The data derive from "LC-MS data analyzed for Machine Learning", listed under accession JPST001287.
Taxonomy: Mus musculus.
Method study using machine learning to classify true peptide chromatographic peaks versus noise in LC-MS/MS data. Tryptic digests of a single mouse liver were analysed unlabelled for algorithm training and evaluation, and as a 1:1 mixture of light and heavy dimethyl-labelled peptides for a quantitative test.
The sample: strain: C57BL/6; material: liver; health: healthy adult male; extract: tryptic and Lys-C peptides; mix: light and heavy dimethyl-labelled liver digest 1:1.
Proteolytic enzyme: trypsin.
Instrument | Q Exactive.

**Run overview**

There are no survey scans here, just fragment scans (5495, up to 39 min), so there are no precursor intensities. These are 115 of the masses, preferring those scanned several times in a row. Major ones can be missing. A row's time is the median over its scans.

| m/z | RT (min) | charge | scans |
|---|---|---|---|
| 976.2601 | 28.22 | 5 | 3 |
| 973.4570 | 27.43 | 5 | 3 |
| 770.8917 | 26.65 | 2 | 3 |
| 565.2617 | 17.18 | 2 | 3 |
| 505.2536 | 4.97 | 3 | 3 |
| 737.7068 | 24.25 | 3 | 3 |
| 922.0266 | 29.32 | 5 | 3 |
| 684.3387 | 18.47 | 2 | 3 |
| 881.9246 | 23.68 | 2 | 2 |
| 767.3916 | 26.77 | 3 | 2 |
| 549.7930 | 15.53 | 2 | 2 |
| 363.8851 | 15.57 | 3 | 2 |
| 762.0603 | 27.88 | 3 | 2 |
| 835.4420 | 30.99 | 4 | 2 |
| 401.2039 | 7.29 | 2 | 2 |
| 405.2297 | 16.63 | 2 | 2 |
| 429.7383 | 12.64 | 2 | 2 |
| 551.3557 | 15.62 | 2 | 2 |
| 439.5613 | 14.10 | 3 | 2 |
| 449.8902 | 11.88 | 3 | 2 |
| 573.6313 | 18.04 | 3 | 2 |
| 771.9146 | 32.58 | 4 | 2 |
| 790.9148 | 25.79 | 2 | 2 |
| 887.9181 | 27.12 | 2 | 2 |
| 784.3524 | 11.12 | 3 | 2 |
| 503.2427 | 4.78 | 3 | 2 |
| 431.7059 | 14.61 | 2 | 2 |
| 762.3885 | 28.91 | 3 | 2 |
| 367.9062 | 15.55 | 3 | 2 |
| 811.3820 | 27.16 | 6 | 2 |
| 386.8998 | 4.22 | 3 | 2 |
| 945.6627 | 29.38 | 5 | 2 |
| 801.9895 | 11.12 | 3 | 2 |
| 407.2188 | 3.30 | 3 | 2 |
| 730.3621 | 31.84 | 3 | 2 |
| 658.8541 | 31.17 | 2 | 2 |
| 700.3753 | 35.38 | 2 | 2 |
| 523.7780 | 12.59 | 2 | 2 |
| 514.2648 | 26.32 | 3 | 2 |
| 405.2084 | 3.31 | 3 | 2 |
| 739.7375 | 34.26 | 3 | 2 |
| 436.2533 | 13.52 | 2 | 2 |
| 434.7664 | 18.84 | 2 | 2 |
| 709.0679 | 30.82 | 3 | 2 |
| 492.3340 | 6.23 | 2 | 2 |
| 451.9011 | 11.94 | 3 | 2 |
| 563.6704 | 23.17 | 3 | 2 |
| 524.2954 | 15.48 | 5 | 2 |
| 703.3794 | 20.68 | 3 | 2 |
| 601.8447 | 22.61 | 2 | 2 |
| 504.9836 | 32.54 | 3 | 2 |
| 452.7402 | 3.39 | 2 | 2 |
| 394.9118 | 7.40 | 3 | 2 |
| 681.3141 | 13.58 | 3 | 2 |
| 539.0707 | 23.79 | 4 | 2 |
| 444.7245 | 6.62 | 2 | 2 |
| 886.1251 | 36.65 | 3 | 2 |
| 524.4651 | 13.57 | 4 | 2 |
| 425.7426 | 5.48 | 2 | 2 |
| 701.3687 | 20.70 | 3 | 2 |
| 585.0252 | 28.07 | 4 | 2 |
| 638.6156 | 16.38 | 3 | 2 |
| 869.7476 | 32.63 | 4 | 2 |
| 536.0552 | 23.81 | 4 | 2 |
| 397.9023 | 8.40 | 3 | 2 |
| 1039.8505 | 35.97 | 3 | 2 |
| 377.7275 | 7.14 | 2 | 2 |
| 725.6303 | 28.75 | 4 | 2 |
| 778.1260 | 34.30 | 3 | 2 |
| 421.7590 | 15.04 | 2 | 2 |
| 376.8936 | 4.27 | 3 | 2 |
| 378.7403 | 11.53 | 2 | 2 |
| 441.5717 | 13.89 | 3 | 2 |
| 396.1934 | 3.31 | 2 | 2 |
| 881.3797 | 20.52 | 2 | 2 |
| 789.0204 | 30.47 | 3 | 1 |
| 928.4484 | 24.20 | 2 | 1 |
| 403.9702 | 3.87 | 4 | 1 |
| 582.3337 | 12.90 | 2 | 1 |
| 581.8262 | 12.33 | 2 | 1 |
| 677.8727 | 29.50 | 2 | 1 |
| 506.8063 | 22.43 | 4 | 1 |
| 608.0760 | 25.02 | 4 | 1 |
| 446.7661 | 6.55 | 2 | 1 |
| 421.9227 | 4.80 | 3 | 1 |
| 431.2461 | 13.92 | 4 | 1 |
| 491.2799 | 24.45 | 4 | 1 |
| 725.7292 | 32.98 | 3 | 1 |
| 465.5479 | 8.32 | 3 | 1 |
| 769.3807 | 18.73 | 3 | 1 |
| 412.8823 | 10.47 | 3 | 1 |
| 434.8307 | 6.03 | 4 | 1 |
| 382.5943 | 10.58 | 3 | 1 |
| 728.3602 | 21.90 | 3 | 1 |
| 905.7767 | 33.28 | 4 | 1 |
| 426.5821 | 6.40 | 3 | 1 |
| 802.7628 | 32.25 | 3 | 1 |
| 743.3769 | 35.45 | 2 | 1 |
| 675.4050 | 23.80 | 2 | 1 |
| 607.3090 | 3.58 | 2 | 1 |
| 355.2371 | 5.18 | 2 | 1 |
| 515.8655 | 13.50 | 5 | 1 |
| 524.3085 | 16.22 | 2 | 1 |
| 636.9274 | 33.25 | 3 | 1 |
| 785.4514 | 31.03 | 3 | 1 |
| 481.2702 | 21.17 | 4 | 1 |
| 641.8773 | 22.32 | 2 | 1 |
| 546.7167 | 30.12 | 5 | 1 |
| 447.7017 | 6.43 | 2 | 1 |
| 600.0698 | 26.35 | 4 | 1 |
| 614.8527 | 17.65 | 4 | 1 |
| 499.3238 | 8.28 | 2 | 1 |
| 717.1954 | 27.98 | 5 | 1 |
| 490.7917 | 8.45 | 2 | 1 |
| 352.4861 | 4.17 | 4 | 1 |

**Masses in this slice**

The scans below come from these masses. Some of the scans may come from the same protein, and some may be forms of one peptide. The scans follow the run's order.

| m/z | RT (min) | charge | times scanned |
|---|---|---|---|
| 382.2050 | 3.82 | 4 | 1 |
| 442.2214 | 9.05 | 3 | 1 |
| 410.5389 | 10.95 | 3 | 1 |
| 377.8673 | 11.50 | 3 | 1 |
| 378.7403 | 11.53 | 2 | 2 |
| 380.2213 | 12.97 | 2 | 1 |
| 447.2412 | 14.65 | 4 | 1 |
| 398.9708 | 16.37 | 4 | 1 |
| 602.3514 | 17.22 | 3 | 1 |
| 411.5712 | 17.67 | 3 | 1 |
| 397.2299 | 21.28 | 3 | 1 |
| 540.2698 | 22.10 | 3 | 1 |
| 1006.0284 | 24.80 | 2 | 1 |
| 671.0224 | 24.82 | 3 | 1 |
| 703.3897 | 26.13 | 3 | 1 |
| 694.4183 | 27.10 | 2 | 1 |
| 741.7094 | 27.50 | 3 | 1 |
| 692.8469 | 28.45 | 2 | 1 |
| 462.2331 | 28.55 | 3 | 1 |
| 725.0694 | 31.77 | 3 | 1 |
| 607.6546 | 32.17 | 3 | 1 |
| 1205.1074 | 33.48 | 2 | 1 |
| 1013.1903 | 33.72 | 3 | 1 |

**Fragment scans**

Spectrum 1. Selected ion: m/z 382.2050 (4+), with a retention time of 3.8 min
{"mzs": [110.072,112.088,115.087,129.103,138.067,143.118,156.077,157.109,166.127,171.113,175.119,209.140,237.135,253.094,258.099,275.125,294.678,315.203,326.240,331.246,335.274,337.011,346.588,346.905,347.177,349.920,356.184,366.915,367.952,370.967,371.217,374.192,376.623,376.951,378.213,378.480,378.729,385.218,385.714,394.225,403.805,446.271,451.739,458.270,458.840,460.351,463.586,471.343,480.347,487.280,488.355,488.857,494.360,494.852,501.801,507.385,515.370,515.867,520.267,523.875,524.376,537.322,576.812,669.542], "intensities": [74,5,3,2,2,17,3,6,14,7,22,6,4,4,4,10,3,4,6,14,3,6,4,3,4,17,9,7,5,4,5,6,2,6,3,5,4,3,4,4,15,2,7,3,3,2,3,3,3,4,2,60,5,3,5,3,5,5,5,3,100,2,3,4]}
Annotation:
175.119: y1
331.246: y2
166.127: y2++
446.271: y3
394.225: y6++
451.739: y7++
520.267: y8++
347.177: y8+++
576.812: y9++
463.586: y11+++
275.125: b2
138.067: b2++
374.192: b3
487.280: b4
157.109: y1-H2O
385.218: y6-H2O++
385.714: y6-NH3++
356.184: b3-H2O
110.072: imm(H)
112.088: imm(R-NH3)
Likeliest peptide: HHVLHDQNVDK[Dimethyl]R
How sure: 90%
Could also be: none close
Source protein: 2-oxoglutarate dehydrogenase complex component E1 (Ogdh, Q60597)

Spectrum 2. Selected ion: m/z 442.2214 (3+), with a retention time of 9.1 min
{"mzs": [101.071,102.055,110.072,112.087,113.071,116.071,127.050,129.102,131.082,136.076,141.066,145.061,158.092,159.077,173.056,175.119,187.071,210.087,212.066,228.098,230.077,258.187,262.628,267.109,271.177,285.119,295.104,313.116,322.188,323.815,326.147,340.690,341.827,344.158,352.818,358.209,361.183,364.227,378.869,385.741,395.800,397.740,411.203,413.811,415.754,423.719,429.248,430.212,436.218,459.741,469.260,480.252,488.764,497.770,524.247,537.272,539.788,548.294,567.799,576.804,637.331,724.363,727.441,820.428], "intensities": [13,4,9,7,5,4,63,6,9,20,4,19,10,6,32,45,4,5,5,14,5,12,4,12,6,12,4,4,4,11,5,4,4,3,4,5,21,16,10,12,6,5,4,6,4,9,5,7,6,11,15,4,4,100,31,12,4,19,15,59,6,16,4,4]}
Annotation:
175.119: y1
361.183: y3
524.247: y4
262.628: y4++
637.331: y5
724.363: y6
469.260: y8++
497.770: y9++
548.294: y10++
576.804: y11++
173.056: b2
230.077: b3
158.092: y1-NH3
344.158: y3-NH3
488.764: y9-H2O++
567.799: y11-H2O++
212.066: b3-H2O
313.116: b4-H2O
145.061: a2
436.218: precursor-H2O+++
131.082: int(GT-CO)
141.066: int(GT-H2O)
159.077: int(GT)
187.071: int(GE)
271.177: int(GGK[Dimethyl])
358.209: int(GGK[Dimethyl]S)
102.055: imm(E)
112.087: imm(R-NH3)
136.076: imm(Y)
Likeliest peptide: GDGTGGK[Dimethyl]SIYGER
How sure: 90%
Could also be: none close
Source protein: Peptidyl-prolyl cis-trans isomerase B (Ppib, P24369)

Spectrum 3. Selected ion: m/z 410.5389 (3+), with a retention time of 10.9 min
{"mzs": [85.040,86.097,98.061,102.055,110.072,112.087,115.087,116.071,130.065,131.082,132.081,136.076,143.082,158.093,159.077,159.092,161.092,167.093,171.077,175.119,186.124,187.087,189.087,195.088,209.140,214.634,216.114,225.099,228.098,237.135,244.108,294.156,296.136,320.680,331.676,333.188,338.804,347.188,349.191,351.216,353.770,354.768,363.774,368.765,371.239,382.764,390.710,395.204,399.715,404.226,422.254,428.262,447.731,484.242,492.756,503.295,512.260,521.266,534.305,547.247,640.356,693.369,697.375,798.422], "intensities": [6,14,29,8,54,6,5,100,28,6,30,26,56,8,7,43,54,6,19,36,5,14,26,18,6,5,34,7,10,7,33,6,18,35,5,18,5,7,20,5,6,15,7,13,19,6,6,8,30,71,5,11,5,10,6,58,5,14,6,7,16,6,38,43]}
Annotation:
175.119: y1
333.188: y3
404.226: y4
503.295: y5
640.356: y6
320.680: y6++
697.375: y7
349.191: y7++
798.422: y8
399.715: y8++
492.756: y9++
521.266: y10++
189.087: b2
158.093: y1-NH3
390.710: y8-H2O++
484.242: y9-NH3++
512.260: y10-H2O++
171.077: b2-H2O
228.098: b3-H2O
161.092: a2
131.082: int(TG-CO)
159.077: int(TG)
167.093: int(GH-CO)
195.088: int(GH)
209.140: int(HV-CO)
216.114: int(GW-CO)
237.135: int(HV)
244.108: int(GW)
294.156: int(GHV)
296.136: int(TGH)
395.204: int(TGHV)
110.072: imm(H)
112.087: imm(R-NH3)
159.092: imm(W)
Likeliest peptide: STGWTGHVAGTR
How sure: 99%
Could also be: none close
Source protein: Nicotinate-nucleotide pyrophosphorylase [carboxylating] (Qprt, Q91X91)

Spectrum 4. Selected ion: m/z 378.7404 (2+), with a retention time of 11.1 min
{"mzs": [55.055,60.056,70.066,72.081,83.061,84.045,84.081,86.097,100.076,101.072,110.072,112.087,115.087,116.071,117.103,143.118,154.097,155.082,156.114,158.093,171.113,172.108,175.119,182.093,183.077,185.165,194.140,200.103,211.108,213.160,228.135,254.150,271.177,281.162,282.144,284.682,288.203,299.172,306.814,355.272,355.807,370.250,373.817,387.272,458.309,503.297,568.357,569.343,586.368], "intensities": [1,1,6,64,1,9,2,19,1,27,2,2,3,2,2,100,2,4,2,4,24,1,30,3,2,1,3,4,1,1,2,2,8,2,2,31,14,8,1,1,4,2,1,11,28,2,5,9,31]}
Annotation:
175.119: y1
288.203: y2
387.272: y3
458.309: y4
586.368: y5
171.113: b2
299.172: b3
158.093: y1-NH3
370.250: y3-NH3
569.343: y5-NH3
281.162: b3-H2O
282.144: b3-NH3
143.118: a2
271.177: a3
172.108: int(QA-CO)
185.165: int(VL-CO)
200.103: int(QA)
213.160: int(VL)
228.135: int(VQ)
72.081: imm(V)
84.045: imm(Q-NH3)
86.097: imm(L/I)
101.072: imm(Q)
112.087: imm(R-NH3)
Likeliest peptide: AVQAVLR
How sure: 99%
Could also be: none close
Source protein: Peroxisomal acyl-coenzyme A oxidase 1 (Acox1, Q9R0H0) (or a close relative)

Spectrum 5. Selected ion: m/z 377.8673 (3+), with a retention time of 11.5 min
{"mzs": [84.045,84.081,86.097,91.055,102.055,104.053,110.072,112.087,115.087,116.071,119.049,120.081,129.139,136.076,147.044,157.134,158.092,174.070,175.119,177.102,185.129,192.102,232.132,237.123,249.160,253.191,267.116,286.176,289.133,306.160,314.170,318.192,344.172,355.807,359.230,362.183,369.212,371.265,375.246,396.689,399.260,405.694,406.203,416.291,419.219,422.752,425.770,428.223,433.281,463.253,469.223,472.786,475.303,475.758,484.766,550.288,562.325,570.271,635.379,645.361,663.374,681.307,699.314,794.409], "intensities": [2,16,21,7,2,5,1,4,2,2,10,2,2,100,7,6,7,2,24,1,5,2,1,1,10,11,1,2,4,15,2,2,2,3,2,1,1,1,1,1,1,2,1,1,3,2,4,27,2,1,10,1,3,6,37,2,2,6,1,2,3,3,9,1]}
Annotation:
175.119: y1
306.160: y2
469.223: y3
570.271: y4
699.314: y5
428.223: y6++
484.766: y7++
433.281: b3
562.325: b4
663.374: b5
158.092: y1-NH3
289.133: y2-NH3
681.307: y5-H2O
419.219: y6-H2O++
475.758: y7-H2O++
645.361: b5-H2O
249.160: a2
635.379: a5
286.176: int(K[Dimethyl]E)
399.260: int(IK[Dimethyl]E)
550.288: int(K[Dimethyl]ETY)
84.045: imm(E-H2O)
86.097: imm(L/I)
102.055: imm(E)
104.053: imm(M)
112.087: imm(R-NH3)
136.076: imm(Y)
Likeliest peptide: YIK[Dimethyl]ETYMR
How sure: 90%
Could also be: none close
Source protein: Peroxisomal acyl-coenzyme A oxidase 1 (Acox1, Q9R0H0)

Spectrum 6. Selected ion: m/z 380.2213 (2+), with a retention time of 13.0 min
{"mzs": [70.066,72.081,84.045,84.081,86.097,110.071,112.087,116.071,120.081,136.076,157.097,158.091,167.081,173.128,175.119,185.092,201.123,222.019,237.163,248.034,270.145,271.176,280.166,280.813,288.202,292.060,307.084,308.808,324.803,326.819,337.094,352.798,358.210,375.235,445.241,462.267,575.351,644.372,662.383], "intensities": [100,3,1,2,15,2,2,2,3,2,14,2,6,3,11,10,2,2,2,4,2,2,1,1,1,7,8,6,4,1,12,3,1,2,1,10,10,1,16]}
Annotation:
175.119: y1
375.235: y3
462.267: y4
575.351: y5
185.092: b2
158.091: y1-NH3
358.210: y3-NH3
445.241: y4-NH3
167.081: b2-H2O
280.166: b3-H2O
157.097: a2
173.128: int(LS-CO)
201.123: int(LS)
70.066: imm(P)
86.097: imm(L/I)
112.087: imm(R-NH3)
Likeliest peptide: SPLSLSR
How sure: 65%
Could also be: PSLSLSR, probability 30%
Source protein: 2-oxoglutarate dehydrogenase complex component E1 (Ogdh, Q60597), if the peptide is right

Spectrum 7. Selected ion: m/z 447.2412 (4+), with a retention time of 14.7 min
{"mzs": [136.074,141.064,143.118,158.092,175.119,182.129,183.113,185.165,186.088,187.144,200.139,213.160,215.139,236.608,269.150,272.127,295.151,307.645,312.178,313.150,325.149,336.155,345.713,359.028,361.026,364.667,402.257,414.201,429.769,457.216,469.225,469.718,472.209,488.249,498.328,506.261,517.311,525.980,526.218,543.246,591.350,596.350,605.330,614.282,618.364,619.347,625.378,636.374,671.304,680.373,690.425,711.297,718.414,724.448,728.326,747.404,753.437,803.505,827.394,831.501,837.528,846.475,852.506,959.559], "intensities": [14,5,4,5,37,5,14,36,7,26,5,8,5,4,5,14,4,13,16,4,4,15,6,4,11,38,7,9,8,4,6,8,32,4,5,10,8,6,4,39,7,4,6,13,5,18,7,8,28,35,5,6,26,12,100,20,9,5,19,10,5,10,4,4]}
Annotation:
175.119: y1
312.178: y2
472.209: y3
236.608: y3++
543.246: y4
272.127: y4++
614.282: y5
307.645: y5++
671.304: y6
336.155: y6++
728.326: y7
364.667: y7++
827.394: y8
414.201: y8++
213.160: b2
498.328: b4
718.414: b6
831.501: b7
959.559: b8
158.092: y1-NH3
295.151: y2-NH3
526.218: y4-NH3
711.297: y7-NH3
469.718: y9-NH3++
185.165: a2
803.505: a7
186.088: int(GGA)
506.261: int(EK[Dimethyl]YG)
136.074: imm(Y)
Likeliest peptide: LVEK[Dimethyl]YGLQVGGAAC[Carbamidomethyl]HR
How sure: 85%
Could also be: none close
Source protein: Nicotinate-nucleotide pyrophosphorylase [carboxylating] (Qprt, Q91X91)

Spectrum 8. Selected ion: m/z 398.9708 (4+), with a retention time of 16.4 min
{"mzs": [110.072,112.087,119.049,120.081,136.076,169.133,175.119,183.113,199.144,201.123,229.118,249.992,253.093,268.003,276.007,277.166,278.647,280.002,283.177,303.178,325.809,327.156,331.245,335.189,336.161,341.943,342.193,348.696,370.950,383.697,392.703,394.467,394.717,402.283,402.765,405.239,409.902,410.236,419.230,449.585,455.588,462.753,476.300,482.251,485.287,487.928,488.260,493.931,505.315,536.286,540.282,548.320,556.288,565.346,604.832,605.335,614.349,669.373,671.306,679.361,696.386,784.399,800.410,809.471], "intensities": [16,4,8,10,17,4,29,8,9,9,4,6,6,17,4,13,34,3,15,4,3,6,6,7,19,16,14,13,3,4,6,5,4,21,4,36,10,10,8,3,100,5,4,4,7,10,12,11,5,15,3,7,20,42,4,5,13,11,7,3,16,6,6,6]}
Annotation:
175.119: y1
331.245: y2
402.283: y3
565.346: y4
283.177: y4++
696.386: y5
348.696: y5++
809.471: y6
405.239: y6++
462.753: y7++
536.286: y8++
614.349: y9++
409.902: y9+++
455.588: y10+++
341.943: y10++++
493.931: y11+++
229.118: b2
669.373: b5
335.189: b5++
784.399: b6
392.703: b6++
548.320: y4-NH3
679.361: y5-NH3
383.697: b6-H2O++
201.123: a2
394.467: precursor-H2O++++
394.717: precursor-NH3++++
253.093: int(DH)
419.230: int(K[Dimethyl]FD)
556.288: int(DHK[Dimethyl]F)
110.072: imm(H)
112.087: imm(R-NH3)
120.081: imm(F)
136.076: imm(Y)
342.193: y10++++ isotope
410.236: y9+++ isotope
Likeliest peptide: LDHK[Dimethyl]FDLMYAK[Dimethyl]R
How sure: 90%
Could also be: none close
Source protein: Tubulin alpha-1B chain (Tuba1b, P05213) (or a close relative)

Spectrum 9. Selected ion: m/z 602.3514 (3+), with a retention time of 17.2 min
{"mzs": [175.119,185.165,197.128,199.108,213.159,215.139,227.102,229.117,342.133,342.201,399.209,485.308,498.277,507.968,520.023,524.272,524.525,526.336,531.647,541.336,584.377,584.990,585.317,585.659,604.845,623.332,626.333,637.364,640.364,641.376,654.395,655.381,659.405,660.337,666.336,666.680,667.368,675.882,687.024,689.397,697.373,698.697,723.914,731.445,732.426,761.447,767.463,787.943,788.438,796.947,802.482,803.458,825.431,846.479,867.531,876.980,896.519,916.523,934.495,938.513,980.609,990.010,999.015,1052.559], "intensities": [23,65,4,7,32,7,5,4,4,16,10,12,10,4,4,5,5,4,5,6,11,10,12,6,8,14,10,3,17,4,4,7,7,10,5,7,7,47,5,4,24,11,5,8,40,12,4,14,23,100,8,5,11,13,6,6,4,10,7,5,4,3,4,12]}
Annotation:
175.119: y1
399.209: y3
498.277: y4
626.333: y5
697.373: y6
825.431: y7
938.513: y8
1052.559: y9
604.845: y10++
640.364: y11++
675.882: y12++
732.426: y13++
796.947: y14++
846.479: y15++
213.159: b2
342.201: b3
867.531: b8
980.609: b9
667.368: y12-NH3++
723.914: y13-NH3++
787.943: y14-H2O++
788.438: y14-NH3++
185.165: a2
229.117: int(VE)
Likeliest peptide: LVEIAAK[Dimethyl]NLQAQVSHR
How sure: 90%
Could also be: none close
Source protein: Peroxisomal acyl-coenzyme A oxidase 1 (Acox1, Q9R0H0)

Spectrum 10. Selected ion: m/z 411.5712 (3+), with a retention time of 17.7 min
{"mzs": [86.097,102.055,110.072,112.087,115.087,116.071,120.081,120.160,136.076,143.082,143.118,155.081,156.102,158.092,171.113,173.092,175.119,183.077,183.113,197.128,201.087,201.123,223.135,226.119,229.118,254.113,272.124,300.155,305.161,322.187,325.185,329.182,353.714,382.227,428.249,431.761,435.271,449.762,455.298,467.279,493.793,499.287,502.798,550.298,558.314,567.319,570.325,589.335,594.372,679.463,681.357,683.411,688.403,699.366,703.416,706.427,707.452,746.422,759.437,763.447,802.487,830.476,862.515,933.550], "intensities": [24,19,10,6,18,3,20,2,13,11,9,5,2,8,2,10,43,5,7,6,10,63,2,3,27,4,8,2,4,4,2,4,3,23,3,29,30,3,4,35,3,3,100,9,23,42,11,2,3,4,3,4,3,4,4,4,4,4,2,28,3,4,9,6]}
Annotation:
175.119: y1
322.187: y2
435.271: y3
550.298: y4
706.427: y5
353.714: y5++
763.447: y6
382.227: y6++
862.515: y7
431.761: y7++
933.550: y8
467.279: y8++
502.798: y9++
567.319: y10++
229.118: b2
300.155: b3
683.411: b7
158.092: y1-NH3
305.161: y2-NH3
746.422: y6-NH3
493.793: y9-H2O++
558.314: y10-H2O++
201.123: a2
115.087: int(AA-CO)
143.082: int(AA)
143.118: int(AV-CO)
171.113: int(AV)
173.092: int(EA-CO)
183.077: int(EA-H2O)
201.087: int(EA)
254.113: int(EAA-H2O)
272.124: int(EAA)
329.182: int(GK[Dimethyl]D)
428.249: int(VGK[Dimethyl]D)
86.097: imm(L/I)
102.055: imm(E)
112.087: imm(R-NH3)
120.081: imm(F)
Likeliest peptide: VEAAVGK[Dimethyl]DLFR
How sure: 90%
Could also be: none close
Source protein: Glutathione S-transferase theta-1 (Gstt1, Q64471)

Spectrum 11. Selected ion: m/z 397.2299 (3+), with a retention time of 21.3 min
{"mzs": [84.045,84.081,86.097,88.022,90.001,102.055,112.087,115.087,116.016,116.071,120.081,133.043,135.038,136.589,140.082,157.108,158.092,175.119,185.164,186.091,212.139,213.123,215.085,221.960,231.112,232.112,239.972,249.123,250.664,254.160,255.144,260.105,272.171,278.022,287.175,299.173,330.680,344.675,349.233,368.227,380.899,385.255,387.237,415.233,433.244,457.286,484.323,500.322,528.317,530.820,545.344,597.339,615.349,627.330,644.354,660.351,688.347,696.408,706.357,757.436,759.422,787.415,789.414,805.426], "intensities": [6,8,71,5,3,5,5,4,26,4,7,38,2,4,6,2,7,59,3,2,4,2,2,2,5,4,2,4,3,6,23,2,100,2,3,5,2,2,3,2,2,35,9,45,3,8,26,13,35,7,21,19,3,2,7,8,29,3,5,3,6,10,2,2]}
Annotation:
175.119: y1
272.171: y2
136.589: y2++
385.255: y3
484.323: y4
644.354: y5
757.436: y6
457.286: y7++
530.820: y8++
433.244: b3
706.357: b5
805.426: b6
157.108: y1-H2O
158.092: y1-NH3
254.160: y2-H2O
255.144: y2-NH3
368.227: y3-NH3
627.330: y5-NH3
415.233: b3-H2O
528.317: b4-H2O
688.347: b5-H2O
344.675: b5-H2O++
787.415: b6-H2O
102.055: a1
249.123: a2
232.112: int(C[Carbamidomethyl]V-CO)
260.105: int(C[Carbamidomethyl]V)
84.045: imm(E-H2O)
86.097: imm(L/I)
112.087: imm(R-NH3)
120.081: imm(F)
133.043: imm(C(cam))
Likeliest peptide: EFK[Dimethyl]LC[Carbamidomethyl]VIPR
How sure: 90%
Could also be: none close
Source protein: Cytochrome P450 2E1 (Cyp2e1, Q05421)

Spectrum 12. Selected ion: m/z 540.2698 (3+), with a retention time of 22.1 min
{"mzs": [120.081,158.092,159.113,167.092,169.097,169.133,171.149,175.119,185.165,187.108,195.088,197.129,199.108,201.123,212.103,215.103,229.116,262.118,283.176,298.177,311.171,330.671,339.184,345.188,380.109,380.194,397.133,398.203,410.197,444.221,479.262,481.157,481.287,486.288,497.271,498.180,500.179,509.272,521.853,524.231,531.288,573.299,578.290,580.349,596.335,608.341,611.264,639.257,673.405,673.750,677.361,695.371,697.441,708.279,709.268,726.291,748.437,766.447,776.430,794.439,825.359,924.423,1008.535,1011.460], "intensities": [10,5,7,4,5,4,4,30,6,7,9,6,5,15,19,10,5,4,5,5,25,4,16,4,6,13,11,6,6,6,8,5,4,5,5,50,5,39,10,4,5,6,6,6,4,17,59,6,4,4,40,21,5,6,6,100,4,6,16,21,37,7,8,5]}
Annotation:
175.119: y1
397.133: y2
498.180: y3
611.264: y4
726.291: y5
825.359: y6
924.423: y7
1011.460: y8
197.129: b2
298.177: b3
509.272: b5
608.341: b6
695.371: b7
794.439: b8
1008.535: b10
158.092: y1-NH3
380.109: y2-NH3
481.157: y3-NH3
708.279: y5-H2O
709.268: y5-NH3
677.361: b7-H2O
776.430: b8-H2O
169.133: a2
580.349: a6
766.447: a8
159.113: int(VS-CO)
169.097: int(VS-H2O)
187.108: int(VS)
199.108: int(PT)
201.123: int(DL-CO)
212.103: int(PN)
215.103: int(VD)
229.116: int(DL)
311.171: int(PNV)
398.203: int(PNVS)
497.271: int(PNVSV)
Likeliest peptide: VPTPNVSVVDLTC[Cysteinyl]R
How sure: 90%
Could also be: none close
Source protein: Glyceraldehyde-3-phosphate dehydrogenase (Gapdh, P16858) (or a close relative)

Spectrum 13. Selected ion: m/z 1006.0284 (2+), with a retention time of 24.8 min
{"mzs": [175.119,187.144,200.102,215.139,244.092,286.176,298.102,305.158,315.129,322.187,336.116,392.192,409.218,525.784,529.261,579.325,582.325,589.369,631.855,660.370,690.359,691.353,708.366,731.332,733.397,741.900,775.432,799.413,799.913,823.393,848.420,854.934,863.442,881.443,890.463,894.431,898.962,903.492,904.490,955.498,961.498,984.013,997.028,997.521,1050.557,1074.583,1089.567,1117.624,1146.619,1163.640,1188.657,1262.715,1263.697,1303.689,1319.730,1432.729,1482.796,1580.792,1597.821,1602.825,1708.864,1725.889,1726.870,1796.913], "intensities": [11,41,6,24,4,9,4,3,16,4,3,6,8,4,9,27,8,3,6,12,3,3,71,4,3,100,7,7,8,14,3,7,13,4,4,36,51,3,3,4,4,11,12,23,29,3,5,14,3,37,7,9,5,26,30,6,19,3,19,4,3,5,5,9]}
Annotation:
175.119: y1
322.187: y2
409.218: y3
579.325: y5
708.366: y6
823.393: y7
894.431: y8
1050.557: y9
525.784: y9++
1163.640: y10
582.325: y10++
1262.715: y11
631.855: y11++
1319.730: y12
660.370: y12++
1482.796: y13
741.900: y13++
1597.821: y14
799.413: y14++
1725.889: y15
863.442: y15++
1796.913: y16
898.962: y16++
955.498: y17++
215.139: b2
286.176: b3
529.261: b5
848.420: b8
961.498: b9
1117.624: b10
1188.657: b11
1303.689: b12
1432.729: b13
1602.825: b15
305.158: y2-NH3
392.192: y3-NH3
690.359: y6-H2O
1146.619: y10-NH3
1580.792: y14-NH3
1708.864: y15-NH3
854.934: y15-NH3++
731.332: b7-H2O
187.144: a2
997.028: precursor-H2O++
997.521: precursor-NH3++
200.102: int(AQ)
244.092: int(QD)
315.129: int(AQD)
336.116: int(DYG)
799.913: y14++ isotope
Likeliest peptide: TIAQDYGVLK[Dimethyl]ADEGISFR
How sure: 90%
Could also be: none close
Source protein: Peroxiredoxin-1 (Prdx1, P35700)

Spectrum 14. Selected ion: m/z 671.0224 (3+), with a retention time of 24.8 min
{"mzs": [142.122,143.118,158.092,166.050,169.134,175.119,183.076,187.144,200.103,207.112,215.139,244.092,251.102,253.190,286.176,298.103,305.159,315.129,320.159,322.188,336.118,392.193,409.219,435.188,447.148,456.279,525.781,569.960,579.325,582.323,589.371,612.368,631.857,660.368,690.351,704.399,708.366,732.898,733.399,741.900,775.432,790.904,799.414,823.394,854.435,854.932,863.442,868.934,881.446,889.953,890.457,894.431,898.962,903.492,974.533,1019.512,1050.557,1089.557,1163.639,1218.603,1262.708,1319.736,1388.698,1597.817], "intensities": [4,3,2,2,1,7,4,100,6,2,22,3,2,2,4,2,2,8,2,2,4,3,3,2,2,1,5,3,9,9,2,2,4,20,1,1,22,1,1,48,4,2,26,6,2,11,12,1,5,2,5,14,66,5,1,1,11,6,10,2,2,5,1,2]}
The same neutral mass as scan 13, at another charge and at about the same time. The peaks in common include scan 13's y11++, y12, y12++, y13++, y14, y14++, y15++ and y16++.
Annotation:
175.119: y1
322.188: y2
409.219: y3
579.325: y5
708.366: y6
823.394: y7
894.431: y8
1050.557: y9
525.781: y9++
1163.639: y10
582.323: y10++
1262.708: y11
631.857: y11++
1319.736: y12
660.368: y12++
741.900: y13++
1597.817: y14
799.414: y14++
863.442: y15++
898.962: y16++
215.139: b2
286.176: b3
158.092: y1-NH3
305.159: y2-NH3
392.193: y3-NH3
690.351: y6-H2O
732.898: y13-H2O++
790.904: y14-NH3++
854.435: y15-H2O++
854.932: y15-NH3++
889.953: y16-H2O++
187.144: a2
200.103: int(AQ)
244.092: int(QD)
315.129: int(AQD)
320.159: int(YGV)
336.118: int(DYG)
435.188: int(DYGV)
456.279: int(LK[Dimethyl]AD)
733.399: y13-H2O++ isotope
Likeliest peptide: TIAQDYGVLK[Dimethyl]ADEGISFR
How sure: 90%
Could also be: none close
Source protein: Peroxiredoxin-1 (Prdx1, P35700)

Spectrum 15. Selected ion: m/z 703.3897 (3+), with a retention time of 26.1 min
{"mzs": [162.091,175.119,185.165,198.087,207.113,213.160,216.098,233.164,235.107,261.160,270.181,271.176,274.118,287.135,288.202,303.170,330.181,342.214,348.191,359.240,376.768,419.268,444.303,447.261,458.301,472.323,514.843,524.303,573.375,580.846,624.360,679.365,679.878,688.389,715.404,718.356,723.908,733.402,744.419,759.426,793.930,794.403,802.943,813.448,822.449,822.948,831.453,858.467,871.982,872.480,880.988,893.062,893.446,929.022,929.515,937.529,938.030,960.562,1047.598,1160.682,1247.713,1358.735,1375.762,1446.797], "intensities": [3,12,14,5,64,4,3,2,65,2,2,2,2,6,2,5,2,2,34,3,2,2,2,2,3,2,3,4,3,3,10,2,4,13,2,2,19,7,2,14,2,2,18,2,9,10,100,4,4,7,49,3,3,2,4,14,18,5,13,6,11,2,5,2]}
Annotation:
175.119: y1
288.202: y2
359.240: y3
472.323: y4
573.375: y5
960.562: y8
1047.598: y9
524.303: y9++
1160.682: y10
580.846: y10++
1247.713: y11
624.360: y11++
1446.797: y13
723.908: y13++
759.426: y14++
802.943: y15++
831.453: y16++
880.988: y17++
937.529: y18++
235.107: b2
348.191: b3
447.261: b4
1375.762: b14
688.389: b14++
271.176: y2-NH3
342.214: y3-NH3
793.930: y15-H2O++
822.449: y16-H2O++
822.948: y16-NH3++
871.982: y17-H2O++
872.480: y17-NH3++
929.022: y18-NH3++
330.181: b3-H2O
1358.735: b14-NH3
207.113: a2
419.268: a4
185.165: int(LV-CO)
198.087: int(QS-H2O)
213.160: int(LV)
216.098: int(QS)
233.164: int(FL-CO)
261.160: int(FL)
270.181: int(LVG)
287.135: int(AQS)
929.515: y18-NH3++ isotope
938.030: y18++ isotope
Likeliest peptide: SFLVGSAAQSLSK[Dimethyl]AC[Carbamidomethyl]TIAIR
How sure: 90%
Could also be: none close
Source protein: Peroxisomal acyl-coenzyme A oxidase 1 (Acox1, Q9R0H0)

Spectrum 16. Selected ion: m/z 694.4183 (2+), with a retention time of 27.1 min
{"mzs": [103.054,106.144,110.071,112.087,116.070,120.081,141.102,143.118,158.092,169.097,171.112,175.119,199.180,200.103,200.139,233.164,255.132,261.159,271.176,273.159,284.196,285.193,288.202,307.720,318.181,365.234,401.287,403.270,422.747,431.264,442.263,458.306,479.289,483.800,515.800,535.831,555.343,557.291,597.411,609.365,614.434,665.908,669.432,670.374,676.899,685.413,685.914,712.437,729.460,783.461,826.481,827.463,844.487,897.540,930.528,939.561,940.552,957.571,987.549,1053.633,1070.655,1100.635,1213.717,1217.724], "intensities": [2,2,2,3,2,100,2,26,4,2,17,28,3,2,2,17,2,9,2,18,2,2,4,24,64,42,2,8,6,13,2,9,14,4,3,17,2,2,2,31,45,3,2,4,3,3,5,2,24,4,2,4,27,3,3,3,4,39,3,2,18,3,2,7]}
Annotation:
175.119: y1
288.202: y2
401.287: y3
458.306: y4
614.434: y5
729.460: y6
365.234: y6++
844.487: y7
422.747: y7++
957.571: y8
479.289: y8++
1070.655: y9
535.831: y9++
1217.724: y10
609.365: y10++
665.908: y11++
171.112: b2
318.181: b3
431.264: b4
930.528: b8
987.549: b9
1100.635: b10
1213.717: b11
158.092: y1-NH3
271.176: y2-NH3
597.411: y5-NH3
712.437: y6-NH3
826.481: y7-H2O
827.463: y7-NH3
939.561: y8-H2O
940.552: y8-NH3
1053.633: y9-NH3
143.118: a2
403.270: a4
685.413: precursor-H2O++
233.164: int(LF-CO)
261.159: int(LF)
284.196: int(GIL)
442.263: int(DK[Dimethyl]GI)
112.087: imm(R-NH3)
120.081: imm(F)
685.914: precursor-H2O++ isotope
Likeliest peptide: GLFIIDDK[Dimethyl]GILR
How sure: 90%
Could also be: none close
Source protein: Peroxiredoxin-1 (Prdx1, P35700)

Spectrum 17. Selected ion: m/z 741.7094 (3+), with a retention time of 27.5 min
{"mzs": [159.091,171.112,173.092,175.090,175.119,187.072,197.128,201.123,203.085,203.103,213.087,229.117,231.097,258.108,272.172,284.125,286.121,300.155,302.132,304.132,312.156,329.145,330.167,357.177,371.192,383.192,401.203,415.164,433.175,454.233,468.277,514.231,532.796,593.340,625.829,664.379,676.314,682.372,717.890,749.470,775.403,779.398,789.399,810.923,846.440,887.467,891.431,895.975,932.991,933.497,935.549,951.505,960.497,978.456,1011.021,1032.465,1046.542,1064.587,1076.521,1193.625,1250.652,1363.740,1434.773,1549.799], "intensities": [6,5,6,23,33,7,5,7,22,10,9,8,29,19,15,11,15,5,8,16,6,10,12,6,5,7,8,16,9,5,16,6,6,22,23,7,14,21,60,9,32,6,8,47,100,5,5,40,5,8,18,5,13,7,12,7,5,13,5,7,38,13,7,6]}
Annotation:
175.119: y1
593.340: y5
749.470: y6
935.549: y7
468.277: y7++
1064.587: y8
532.796: y8++
1193.625: y9
1250.652: y10
625.829: y10++
1363.740: y11
682.372: y11++
1434.773: y12
717.890: y12++
1549.799: y13
775.403: y13++
810.923: y14++
846.440: y15++
895.975: y16++
960.497: y17++
1011.021: y18++
1046.542: y19++
203.085: b2
304.132: b3
433.175: b4
887.467: y16-NH3++
286.121: b3-H2O
415.164: b4-H2O
514.231: b5-H2O
175.090: a2
171.112: int(VA)
173.092: int(AT)
187.072: int(AD)
201.123: int(EV-CO)
203.103: int(TE-CO)
213.087: int(TE-H2O)
229.117: int(EV)
231.097: int(TE)
258.108: int(AAD)
284.125: int(ATE-H2O)
300.155: int(EVA)
302.132: int(ATE)
312.156: int(TEV-H2O)
329.145: int(AADA)
330.167: int(TEV)
357.177: int(VAAD)
371.192: int(EVAA)
401.203: int(ATEV)
159.091: imm(W)
Likeliest peptide: MATEVAADALGEEWK[Dimethyl]GYVVR
How sure: 90%
Could also be: none close
Source protein: Small ribosomal subunit protein eS6 (Rps6, P62754)

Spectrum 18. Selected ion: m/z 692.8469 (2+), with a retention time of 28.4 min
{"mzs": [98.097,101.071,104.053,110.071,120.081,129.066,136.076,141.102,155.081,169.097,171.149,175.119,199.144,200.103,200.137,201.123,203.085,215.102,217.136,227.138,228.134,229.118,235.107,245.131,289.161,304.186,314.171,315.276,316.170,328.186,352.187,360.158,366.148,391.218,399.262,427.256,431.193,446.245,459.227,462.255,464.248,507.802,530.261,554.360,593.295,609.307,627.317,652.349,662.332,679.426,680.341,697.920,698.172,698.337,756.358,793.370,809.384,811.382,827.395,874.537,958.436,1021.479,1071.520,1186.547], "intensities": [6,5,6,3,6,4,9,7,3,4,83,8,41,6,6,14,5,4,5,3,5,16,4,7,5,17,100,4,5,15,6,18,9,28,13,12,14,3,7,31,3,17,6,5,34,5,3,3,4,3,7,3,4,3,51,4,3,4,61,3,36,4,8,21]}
Annotation:
304.186: y2
391.218: y3
462.255: y4
593.295: y5
756.358: y6
827.395: y7
958.436: y8
1071.520: y9
1186.547: y10
199.144: b2
314.171: b3
427.256: b4
809.384: y7-H2O
171.149: a2
399.262: a4
201.123: int(DL-CO)
203.085: int(MA)
215.102: int(VD)
217.136: int(LM-CO)
229.118: int(DL)
235.107: int(AY)
245.131: int(LM)
316.170: int(LMA)
328.186: int(VDL)
360.158: int(DLM)
366.148: int(MAY)
431.193: int(DLMA)
446.245: int(MASK[Dimethyl])
459.227: int(VDLM)
104.053: imm(M)
136.076: imm(Y)
Likeliest peptide: VVDLMAYMASK[Dimethyl]E
How sure: 90%
Could also be: none close
Source protein: Glyceraldehyde-3-phosphate dehydrogenase (Gapdh, P16858)

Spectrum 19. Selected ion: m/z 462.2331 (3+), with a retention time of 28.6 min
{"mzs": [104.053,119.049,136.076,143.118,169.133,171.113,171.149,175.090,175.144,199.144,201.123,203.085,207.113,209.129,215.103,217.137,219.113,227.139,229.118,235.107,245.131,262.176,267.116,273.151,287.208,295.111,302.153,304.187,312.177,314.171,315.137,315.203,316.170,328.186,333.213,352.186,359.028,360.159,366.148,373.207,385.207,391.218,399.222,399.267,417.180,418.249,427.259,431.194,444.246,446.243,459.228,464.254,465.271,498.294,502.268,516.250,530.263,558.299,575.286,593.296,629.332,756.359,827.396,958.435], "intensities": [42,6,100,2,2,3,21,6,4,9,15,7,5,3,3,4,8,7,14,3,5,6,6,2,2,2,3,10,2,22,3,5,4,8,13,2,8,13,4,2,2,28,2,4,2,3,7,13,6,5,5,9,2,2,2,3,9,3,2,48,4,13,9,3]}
Same neutral mass as scan 18, at another charge and at about the same time. Recurring here: scan 18's b3, b4, y2, y3, y5, y6, y7 and y8.
Annotation:
304.187: y2
391.218: y3
593.296: y5
756.359: y6
827.396: y7
958.435: y8
199.144: b2
314.171: b3
427.259: b4
558.299: b5
629.332: b6
373.207: y3-H2O
444.246: y4-H2O
575.286: y5-H2O
171.149: a2
175.090: int(MA-CO)
201.123: int(DL-CO)
203.085: int(MA)
207.113: int(AY-CO)
215.103: int(VD)
217.137: int(LM-CO)
229.118: int(DL)
235.107: int(AY)
245.131: int(LM)
267.116: int(YM-CO)
295.111: int(YM)
315.203: int(ASK[Dimethyl])
316.170: int(LMA)
328.186: int(VDL)
360.159: int(DLM)
366.148: int(MAY)
431.194: int(DLMA)
446.243: int(MASK[Dimethyl])
459.228: int(VDLM)
104.053: imm(M)
136.076: imm(Y)
Likeliest peptide: VVDLMAYMASK[Dimethyl]E
How sure: 85%
Could also be: none close
Source protein: Glyceraldehyde-3-phosphate dehydrogenase (Gapdh, P16858)

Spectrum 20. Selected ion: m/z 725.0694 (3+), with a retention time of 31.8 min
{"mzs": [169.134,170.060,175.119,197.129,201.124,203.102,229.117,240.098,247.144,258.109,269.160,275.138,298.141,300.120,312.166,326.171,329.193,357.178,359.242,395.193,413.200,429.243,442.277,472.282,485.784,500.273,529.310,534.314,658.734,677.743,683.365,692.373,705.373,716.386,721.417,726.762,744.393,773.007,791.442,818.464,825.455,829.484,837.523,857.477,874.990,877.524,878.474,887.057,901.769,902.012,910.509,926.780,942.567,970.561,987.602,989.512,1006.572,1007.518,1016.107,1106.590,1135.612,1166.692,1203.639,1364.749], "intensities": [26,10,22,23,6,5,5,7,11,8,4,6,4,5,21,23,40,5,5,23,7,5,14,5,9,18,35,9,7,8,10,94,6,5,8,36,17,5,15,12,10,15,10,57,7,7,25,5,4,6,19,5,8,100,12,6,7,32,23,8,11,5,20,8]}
Annotation:
175.119: y1
329.193: y3
442.277: y4
529.310: y5
692.373: y6
791.442: y7
878.474: y8
1007.518: y9
1106.590: y10
1203.639: y11
229.117: b2
500.273: b4
744.393: b6
857.477: b7
429.243: b7++
970.561: b8
485.784: b8++
534.314: b9++
1166.692: b10
312.166: y3-NH3
989.512: y9-H2O
1364.749: b12-H2O
683.365: b12-NH3++
201.124: a2
829.484: a7
942.567: a8
169.134: int(PV-CO)
197.129: int(PV)
326.171: int(PVE)
413.200: int(PVES)
Likeliest peptide: DLDK[Dimethyl]PFLLPVESVYSIPGR
How sure: 85%
Could also be: none close
Source protein: Elongation factor Tu, mitochondrial (Tufm, Q8BFR5)

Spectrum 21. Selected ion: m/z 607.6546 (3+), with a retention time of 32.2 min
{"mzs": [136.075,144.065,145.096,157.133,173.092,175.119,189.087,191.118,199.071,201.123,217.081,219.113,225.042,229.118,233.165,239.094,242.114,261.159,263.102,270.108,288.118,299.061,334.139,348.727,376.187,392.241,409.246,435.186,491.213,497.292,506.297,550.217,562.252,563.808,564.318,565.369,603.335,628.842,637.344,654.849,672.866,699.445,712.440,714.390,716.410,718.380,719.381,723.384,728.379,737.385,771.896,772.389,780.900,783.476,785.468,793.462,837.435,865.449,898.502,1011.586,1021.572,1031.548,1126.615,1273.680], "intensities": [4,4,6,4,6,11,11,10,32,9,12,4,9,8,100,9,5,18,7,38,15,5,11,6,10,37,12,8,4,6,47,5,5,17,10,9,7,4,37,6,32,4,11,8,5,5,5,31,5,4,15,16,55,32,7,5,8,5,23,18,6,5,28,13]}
Annotation:
409.246: y3
565.369: y4
712.440: y5
783.476: y6
392.241: y6++
898.502: y7
1011.586: y8
506.297: y8++
1126.615: y9
563.808: y9++
1273.680: y10
637.344: y10++
672.866: y11++
723.384: y12++
780.900: y13++
837.435: y14++
261.159: b2
376.187: b3
497.292: y8-H2O++
771.896: y13-H2O++
772.389: y13-NH3++
233.165: a2
145.096: int(TA-CO)
173.092: int(TA)
189.087: int(DT-CO)
191.118: int(AF-CO)
199.071: int(DT-H2O)
201.123: int(LD-CO)
217.081: int(DT)
219.113: int(AF)
229.118: int(LD)
263.102: int(FD)
270.108: int(DTA-H2O)
288.118: int(DTA)
334.139: int(AFD)
435.186: int(DTAF)
491.213: int(FDLD)
Likeliest peptide: FLDTAFDLDAFK[Dimethyl]K[Dimethyl]FS
How sure: 90%
Could also be: none close
Source protein: 2-oxoglutarate dehydrogenase complex component E1 (Ogdh, Q60597)

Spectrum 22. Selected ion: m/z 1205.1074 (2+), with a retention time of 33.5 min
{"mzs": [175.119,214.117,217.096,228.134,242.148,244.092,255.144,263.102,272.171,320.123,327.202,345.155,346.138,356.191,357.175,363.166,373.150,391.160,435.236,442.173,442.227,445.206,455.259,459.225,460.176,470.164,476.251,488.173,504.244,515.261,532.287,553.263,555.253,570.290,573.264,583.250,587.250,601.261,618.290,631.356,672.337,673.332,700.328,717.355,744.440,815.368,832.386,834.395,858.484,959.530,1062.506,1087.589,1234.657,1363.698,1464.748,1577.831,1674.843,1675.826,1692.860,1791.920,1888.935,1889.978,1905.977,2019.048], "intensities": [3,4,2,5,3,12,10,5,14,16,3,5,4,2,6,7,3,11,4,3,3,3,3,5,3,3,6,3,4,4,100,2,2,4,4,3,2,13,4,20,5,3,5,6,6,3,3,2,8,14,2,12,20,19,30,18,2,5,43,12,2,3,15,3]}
Annotation:
175.119: y1
272.171: y2
435.236: y3
532.287: y4
631.356: y5
744.440: y6
858.484: y7
959.530: y8
1087.589: y9
1234.657: y10
1363.698: y11
1464.748: y12
1577.831: y13
1692.860: y14
1791.920: y15
1905.977: y16
2019.048: y17
263.102: b2
320.123: b3
391.160: b4
504.244: b5
618.290: b6
717.355: b7
832.386: b8
255.144: y2-NH3
515.261: y4-NH3
1674.843: y14-H2O
1675.826: y14-NH3
1888.935: y16-NH3
373.150: b4-H2O
601.261: b6-NH3
700.328: b7-NH3
363.166: a4
476.251: a5
214.117: int(NV)
228.134: int(LN)
242.148: int(GAL)
244.092: int(DGA)
327.202: int(LNV)
356.191: int(GALN)
357.175: int(DGAL)
442.227: int(LNVD)
Likeliest peptide: FDGALNVDLTEFQTNLVPYPR
How sure: 99%
Could also be: none close
Source protein: Tubulin alpha-1B chain (Tuba1b, P05213) (or a close relative)

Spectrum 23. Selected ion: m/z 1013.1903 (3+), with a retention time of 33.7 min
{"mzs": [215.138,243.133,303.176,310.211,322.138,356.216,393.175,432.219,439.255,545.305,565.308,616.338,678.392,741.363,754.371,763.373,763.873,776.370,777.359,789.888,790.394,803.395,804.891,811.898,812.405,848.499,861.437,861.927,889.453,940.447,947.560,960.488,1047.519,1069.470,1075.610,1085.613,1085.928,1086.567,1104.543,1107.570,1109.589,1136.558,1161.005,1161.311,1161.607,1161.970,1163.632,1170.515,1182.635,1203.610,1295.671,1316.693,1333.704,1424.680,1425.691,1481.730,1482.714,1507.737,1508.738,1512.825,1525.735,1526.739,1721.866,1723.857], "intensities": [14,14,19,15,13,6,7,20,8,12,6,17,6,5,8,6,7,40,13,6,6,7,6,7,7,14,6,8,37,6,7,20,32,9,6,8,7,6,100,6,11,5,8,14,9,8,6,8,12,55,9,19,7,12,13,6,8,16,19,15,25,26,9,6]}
Annotation:
303.176: y2
432.219: y3
545.305: y4
616.338: y5
776.370: y6
889.453: y7
960.488: y8
1047.519: y9
1104.543: y10
1203.610: y11
1316.693: y12
1512.825: y14
243.133: b2
356.216: b3
790.394: b7
1109.589: b9
1424.680: b12
1525.735: b13
763.373: b13++
811.898: b14++
1721.866: b15
861.437: b15++
439.255: b4-H2O
1507.737: b13-H2O
754.371: b13-H2O++
215.138: a2
310.211: int(PVI)
763.873: b13++ isotope
812.405: b14++ isotope
1425.691: b12 isotope
1508.738: b13-H2O isotope
1526.739: b13 isotope
Likeliest peptide: ELLTEFGYK[Dimethyl]GEETPVIVGSALC[Carbamidomethyl]ALEQR
How sure: 85%
Could also be: none close
Source protein: Elongation factor Tu, mitochondrial (Tufm, Q8BFR5)

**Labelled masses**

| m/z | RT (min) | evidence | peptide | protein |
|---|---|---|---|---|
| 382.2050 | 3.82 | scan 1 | HHVLHDQNVDK[Dimethyl]R | Ogdh |
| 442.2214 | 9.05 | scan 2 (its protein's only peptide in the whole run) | GDGTGGK[Dimethyl]SIYGER | Ppib (rests on one peptide) |
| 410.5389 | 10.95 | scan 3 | STGWTGHVAGTR | Qprt |
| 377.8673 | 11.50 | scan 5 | YIK[Dimethyl]ETYMR | Acox1 |
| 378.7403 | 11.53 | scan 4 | AVQAVLR | Acox1 (or a close relative) |
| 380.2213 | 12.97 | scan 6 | SPLSLSR (uncertain) | Ogdh, if the peptide is right |
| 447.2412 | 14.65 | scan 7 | LVEK[Dimethyl]YGLQVGGAAC[Carbamidomethyl]HR | Qprt |
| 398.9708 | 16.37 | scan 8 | LDHK[Dimethyl]FDLMYAK[Dimethyl]R | Tuba1b (or a close relative) |
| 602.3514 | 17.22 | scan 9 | LVEIAAK[Dimethyl]NLQAQVSHR | Acox1 |
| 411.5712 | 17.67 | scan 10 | VEAAVGK[Dimethyl]DLFR | Gstt1 |
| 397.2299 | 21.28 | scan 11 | EFK[Dimethyl]LC[Carbamidomethyl]VIPR | Cyp2e1 |
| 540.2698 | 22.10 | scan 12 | VPTPNVSVVDLTC[Cysteinyl]R | Gapdh (or a close relative) |
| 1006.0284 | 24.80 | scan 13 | TIAQDYGVLK[Dimethyl]ADEGISFR | Prdx1 |
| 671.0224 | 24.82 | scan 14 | TIAQDYGVLK[Dimethyl]ADEGISFR | Prdx1 |
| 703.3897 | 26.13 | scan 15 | SFLVGSAAQSLSK[Dimethyl]AC[Carbamidomethyl]TIAIR | Acox1 |
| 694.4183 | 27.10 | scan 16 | GLFIIDDK[Dimethyl]GILR | Prdx1 |
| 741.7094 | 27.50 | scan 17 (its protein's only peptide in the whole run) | MATEVAADALGEEWK[Dimethyl]GYVVR | Rps6 (rests on one peptide) |
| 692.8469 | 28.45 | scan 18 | VVDLMAYMASK[Dimethyl]E | Gapdh |
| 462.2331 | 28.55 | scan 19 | VVDLMAYMASK[Dimethyl]E | Gapdh |
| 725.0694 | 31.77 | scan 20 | DLDK[Dimethyl]PFLLPVESVYSIPGR | Tufm |
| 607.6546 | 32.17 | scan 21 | FLDTAFDLDAFK[Dimethyl]K[Dimethyl]FS | Ogdh |
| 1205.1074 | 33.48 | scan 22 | FDGALNVDLTEFQTNLVPYPR | Tuba1b (or a close relative) |
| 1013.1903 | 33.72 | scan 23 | ELLTEFGYK[Dimethyl]GEETPVIVGSALC[Carbamidomethyl]ALEQR | Tufm |

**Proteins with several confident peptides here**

- Scans 1 and 21: 2 peptides of 2-oxoglutarate dehydrogenase complex component E1 (Ogdh, Q60597). These scans cover residues 687-698 and 1009-1023 of its 1023 residues. Scan 6 may belong here too.
- Scans 3 and 7: 2 peptides of Nicotinate-nucleotide pyrophosphorylase [carboxylating] (Qprt, Q91X91). These scans cover residues 127-138 and 146-161 of its 299 residues.
- Scans 4, 5, 9 and 15: 4 peptides of Peroxisomal acyl-coenzyme A oxidase 1 (Acox1, Q9R0H0). These scans cover residues 283-302, 347-354, 494-509 and 550-556 of its 661 residues. 1 of the peptides could also come from a close relative.
- Scans 8 and 22: 2 peptides of Tubulin alpha-1B chain (Tuba1b, P05213). These scans cover residues 244-264 and 391-402 of its 451 residues. Each could also come from a close relative.
- Scans 12, 18 and 19: 2 peptides of Glyceraldehyde-3-phosphate dehydrogenase (Gapdh, P16858). These scans cover residues 233-246 and 322-333 of its 333 residues. 1 of the peptides could also come from a close relative.
- Scans 13, 14 and 16: 2 peptides of Peroxiredoxin-1 (Prdx1, P35700). These scans cover residues 111-140 of its 199 residues.
- Scans 20 and 23: 2 peptides of Elongation factor Tu, mitochondrial (Tufm, Q8BFR5). These scans cover residues 201-227 and 253-271 of its 452 residues.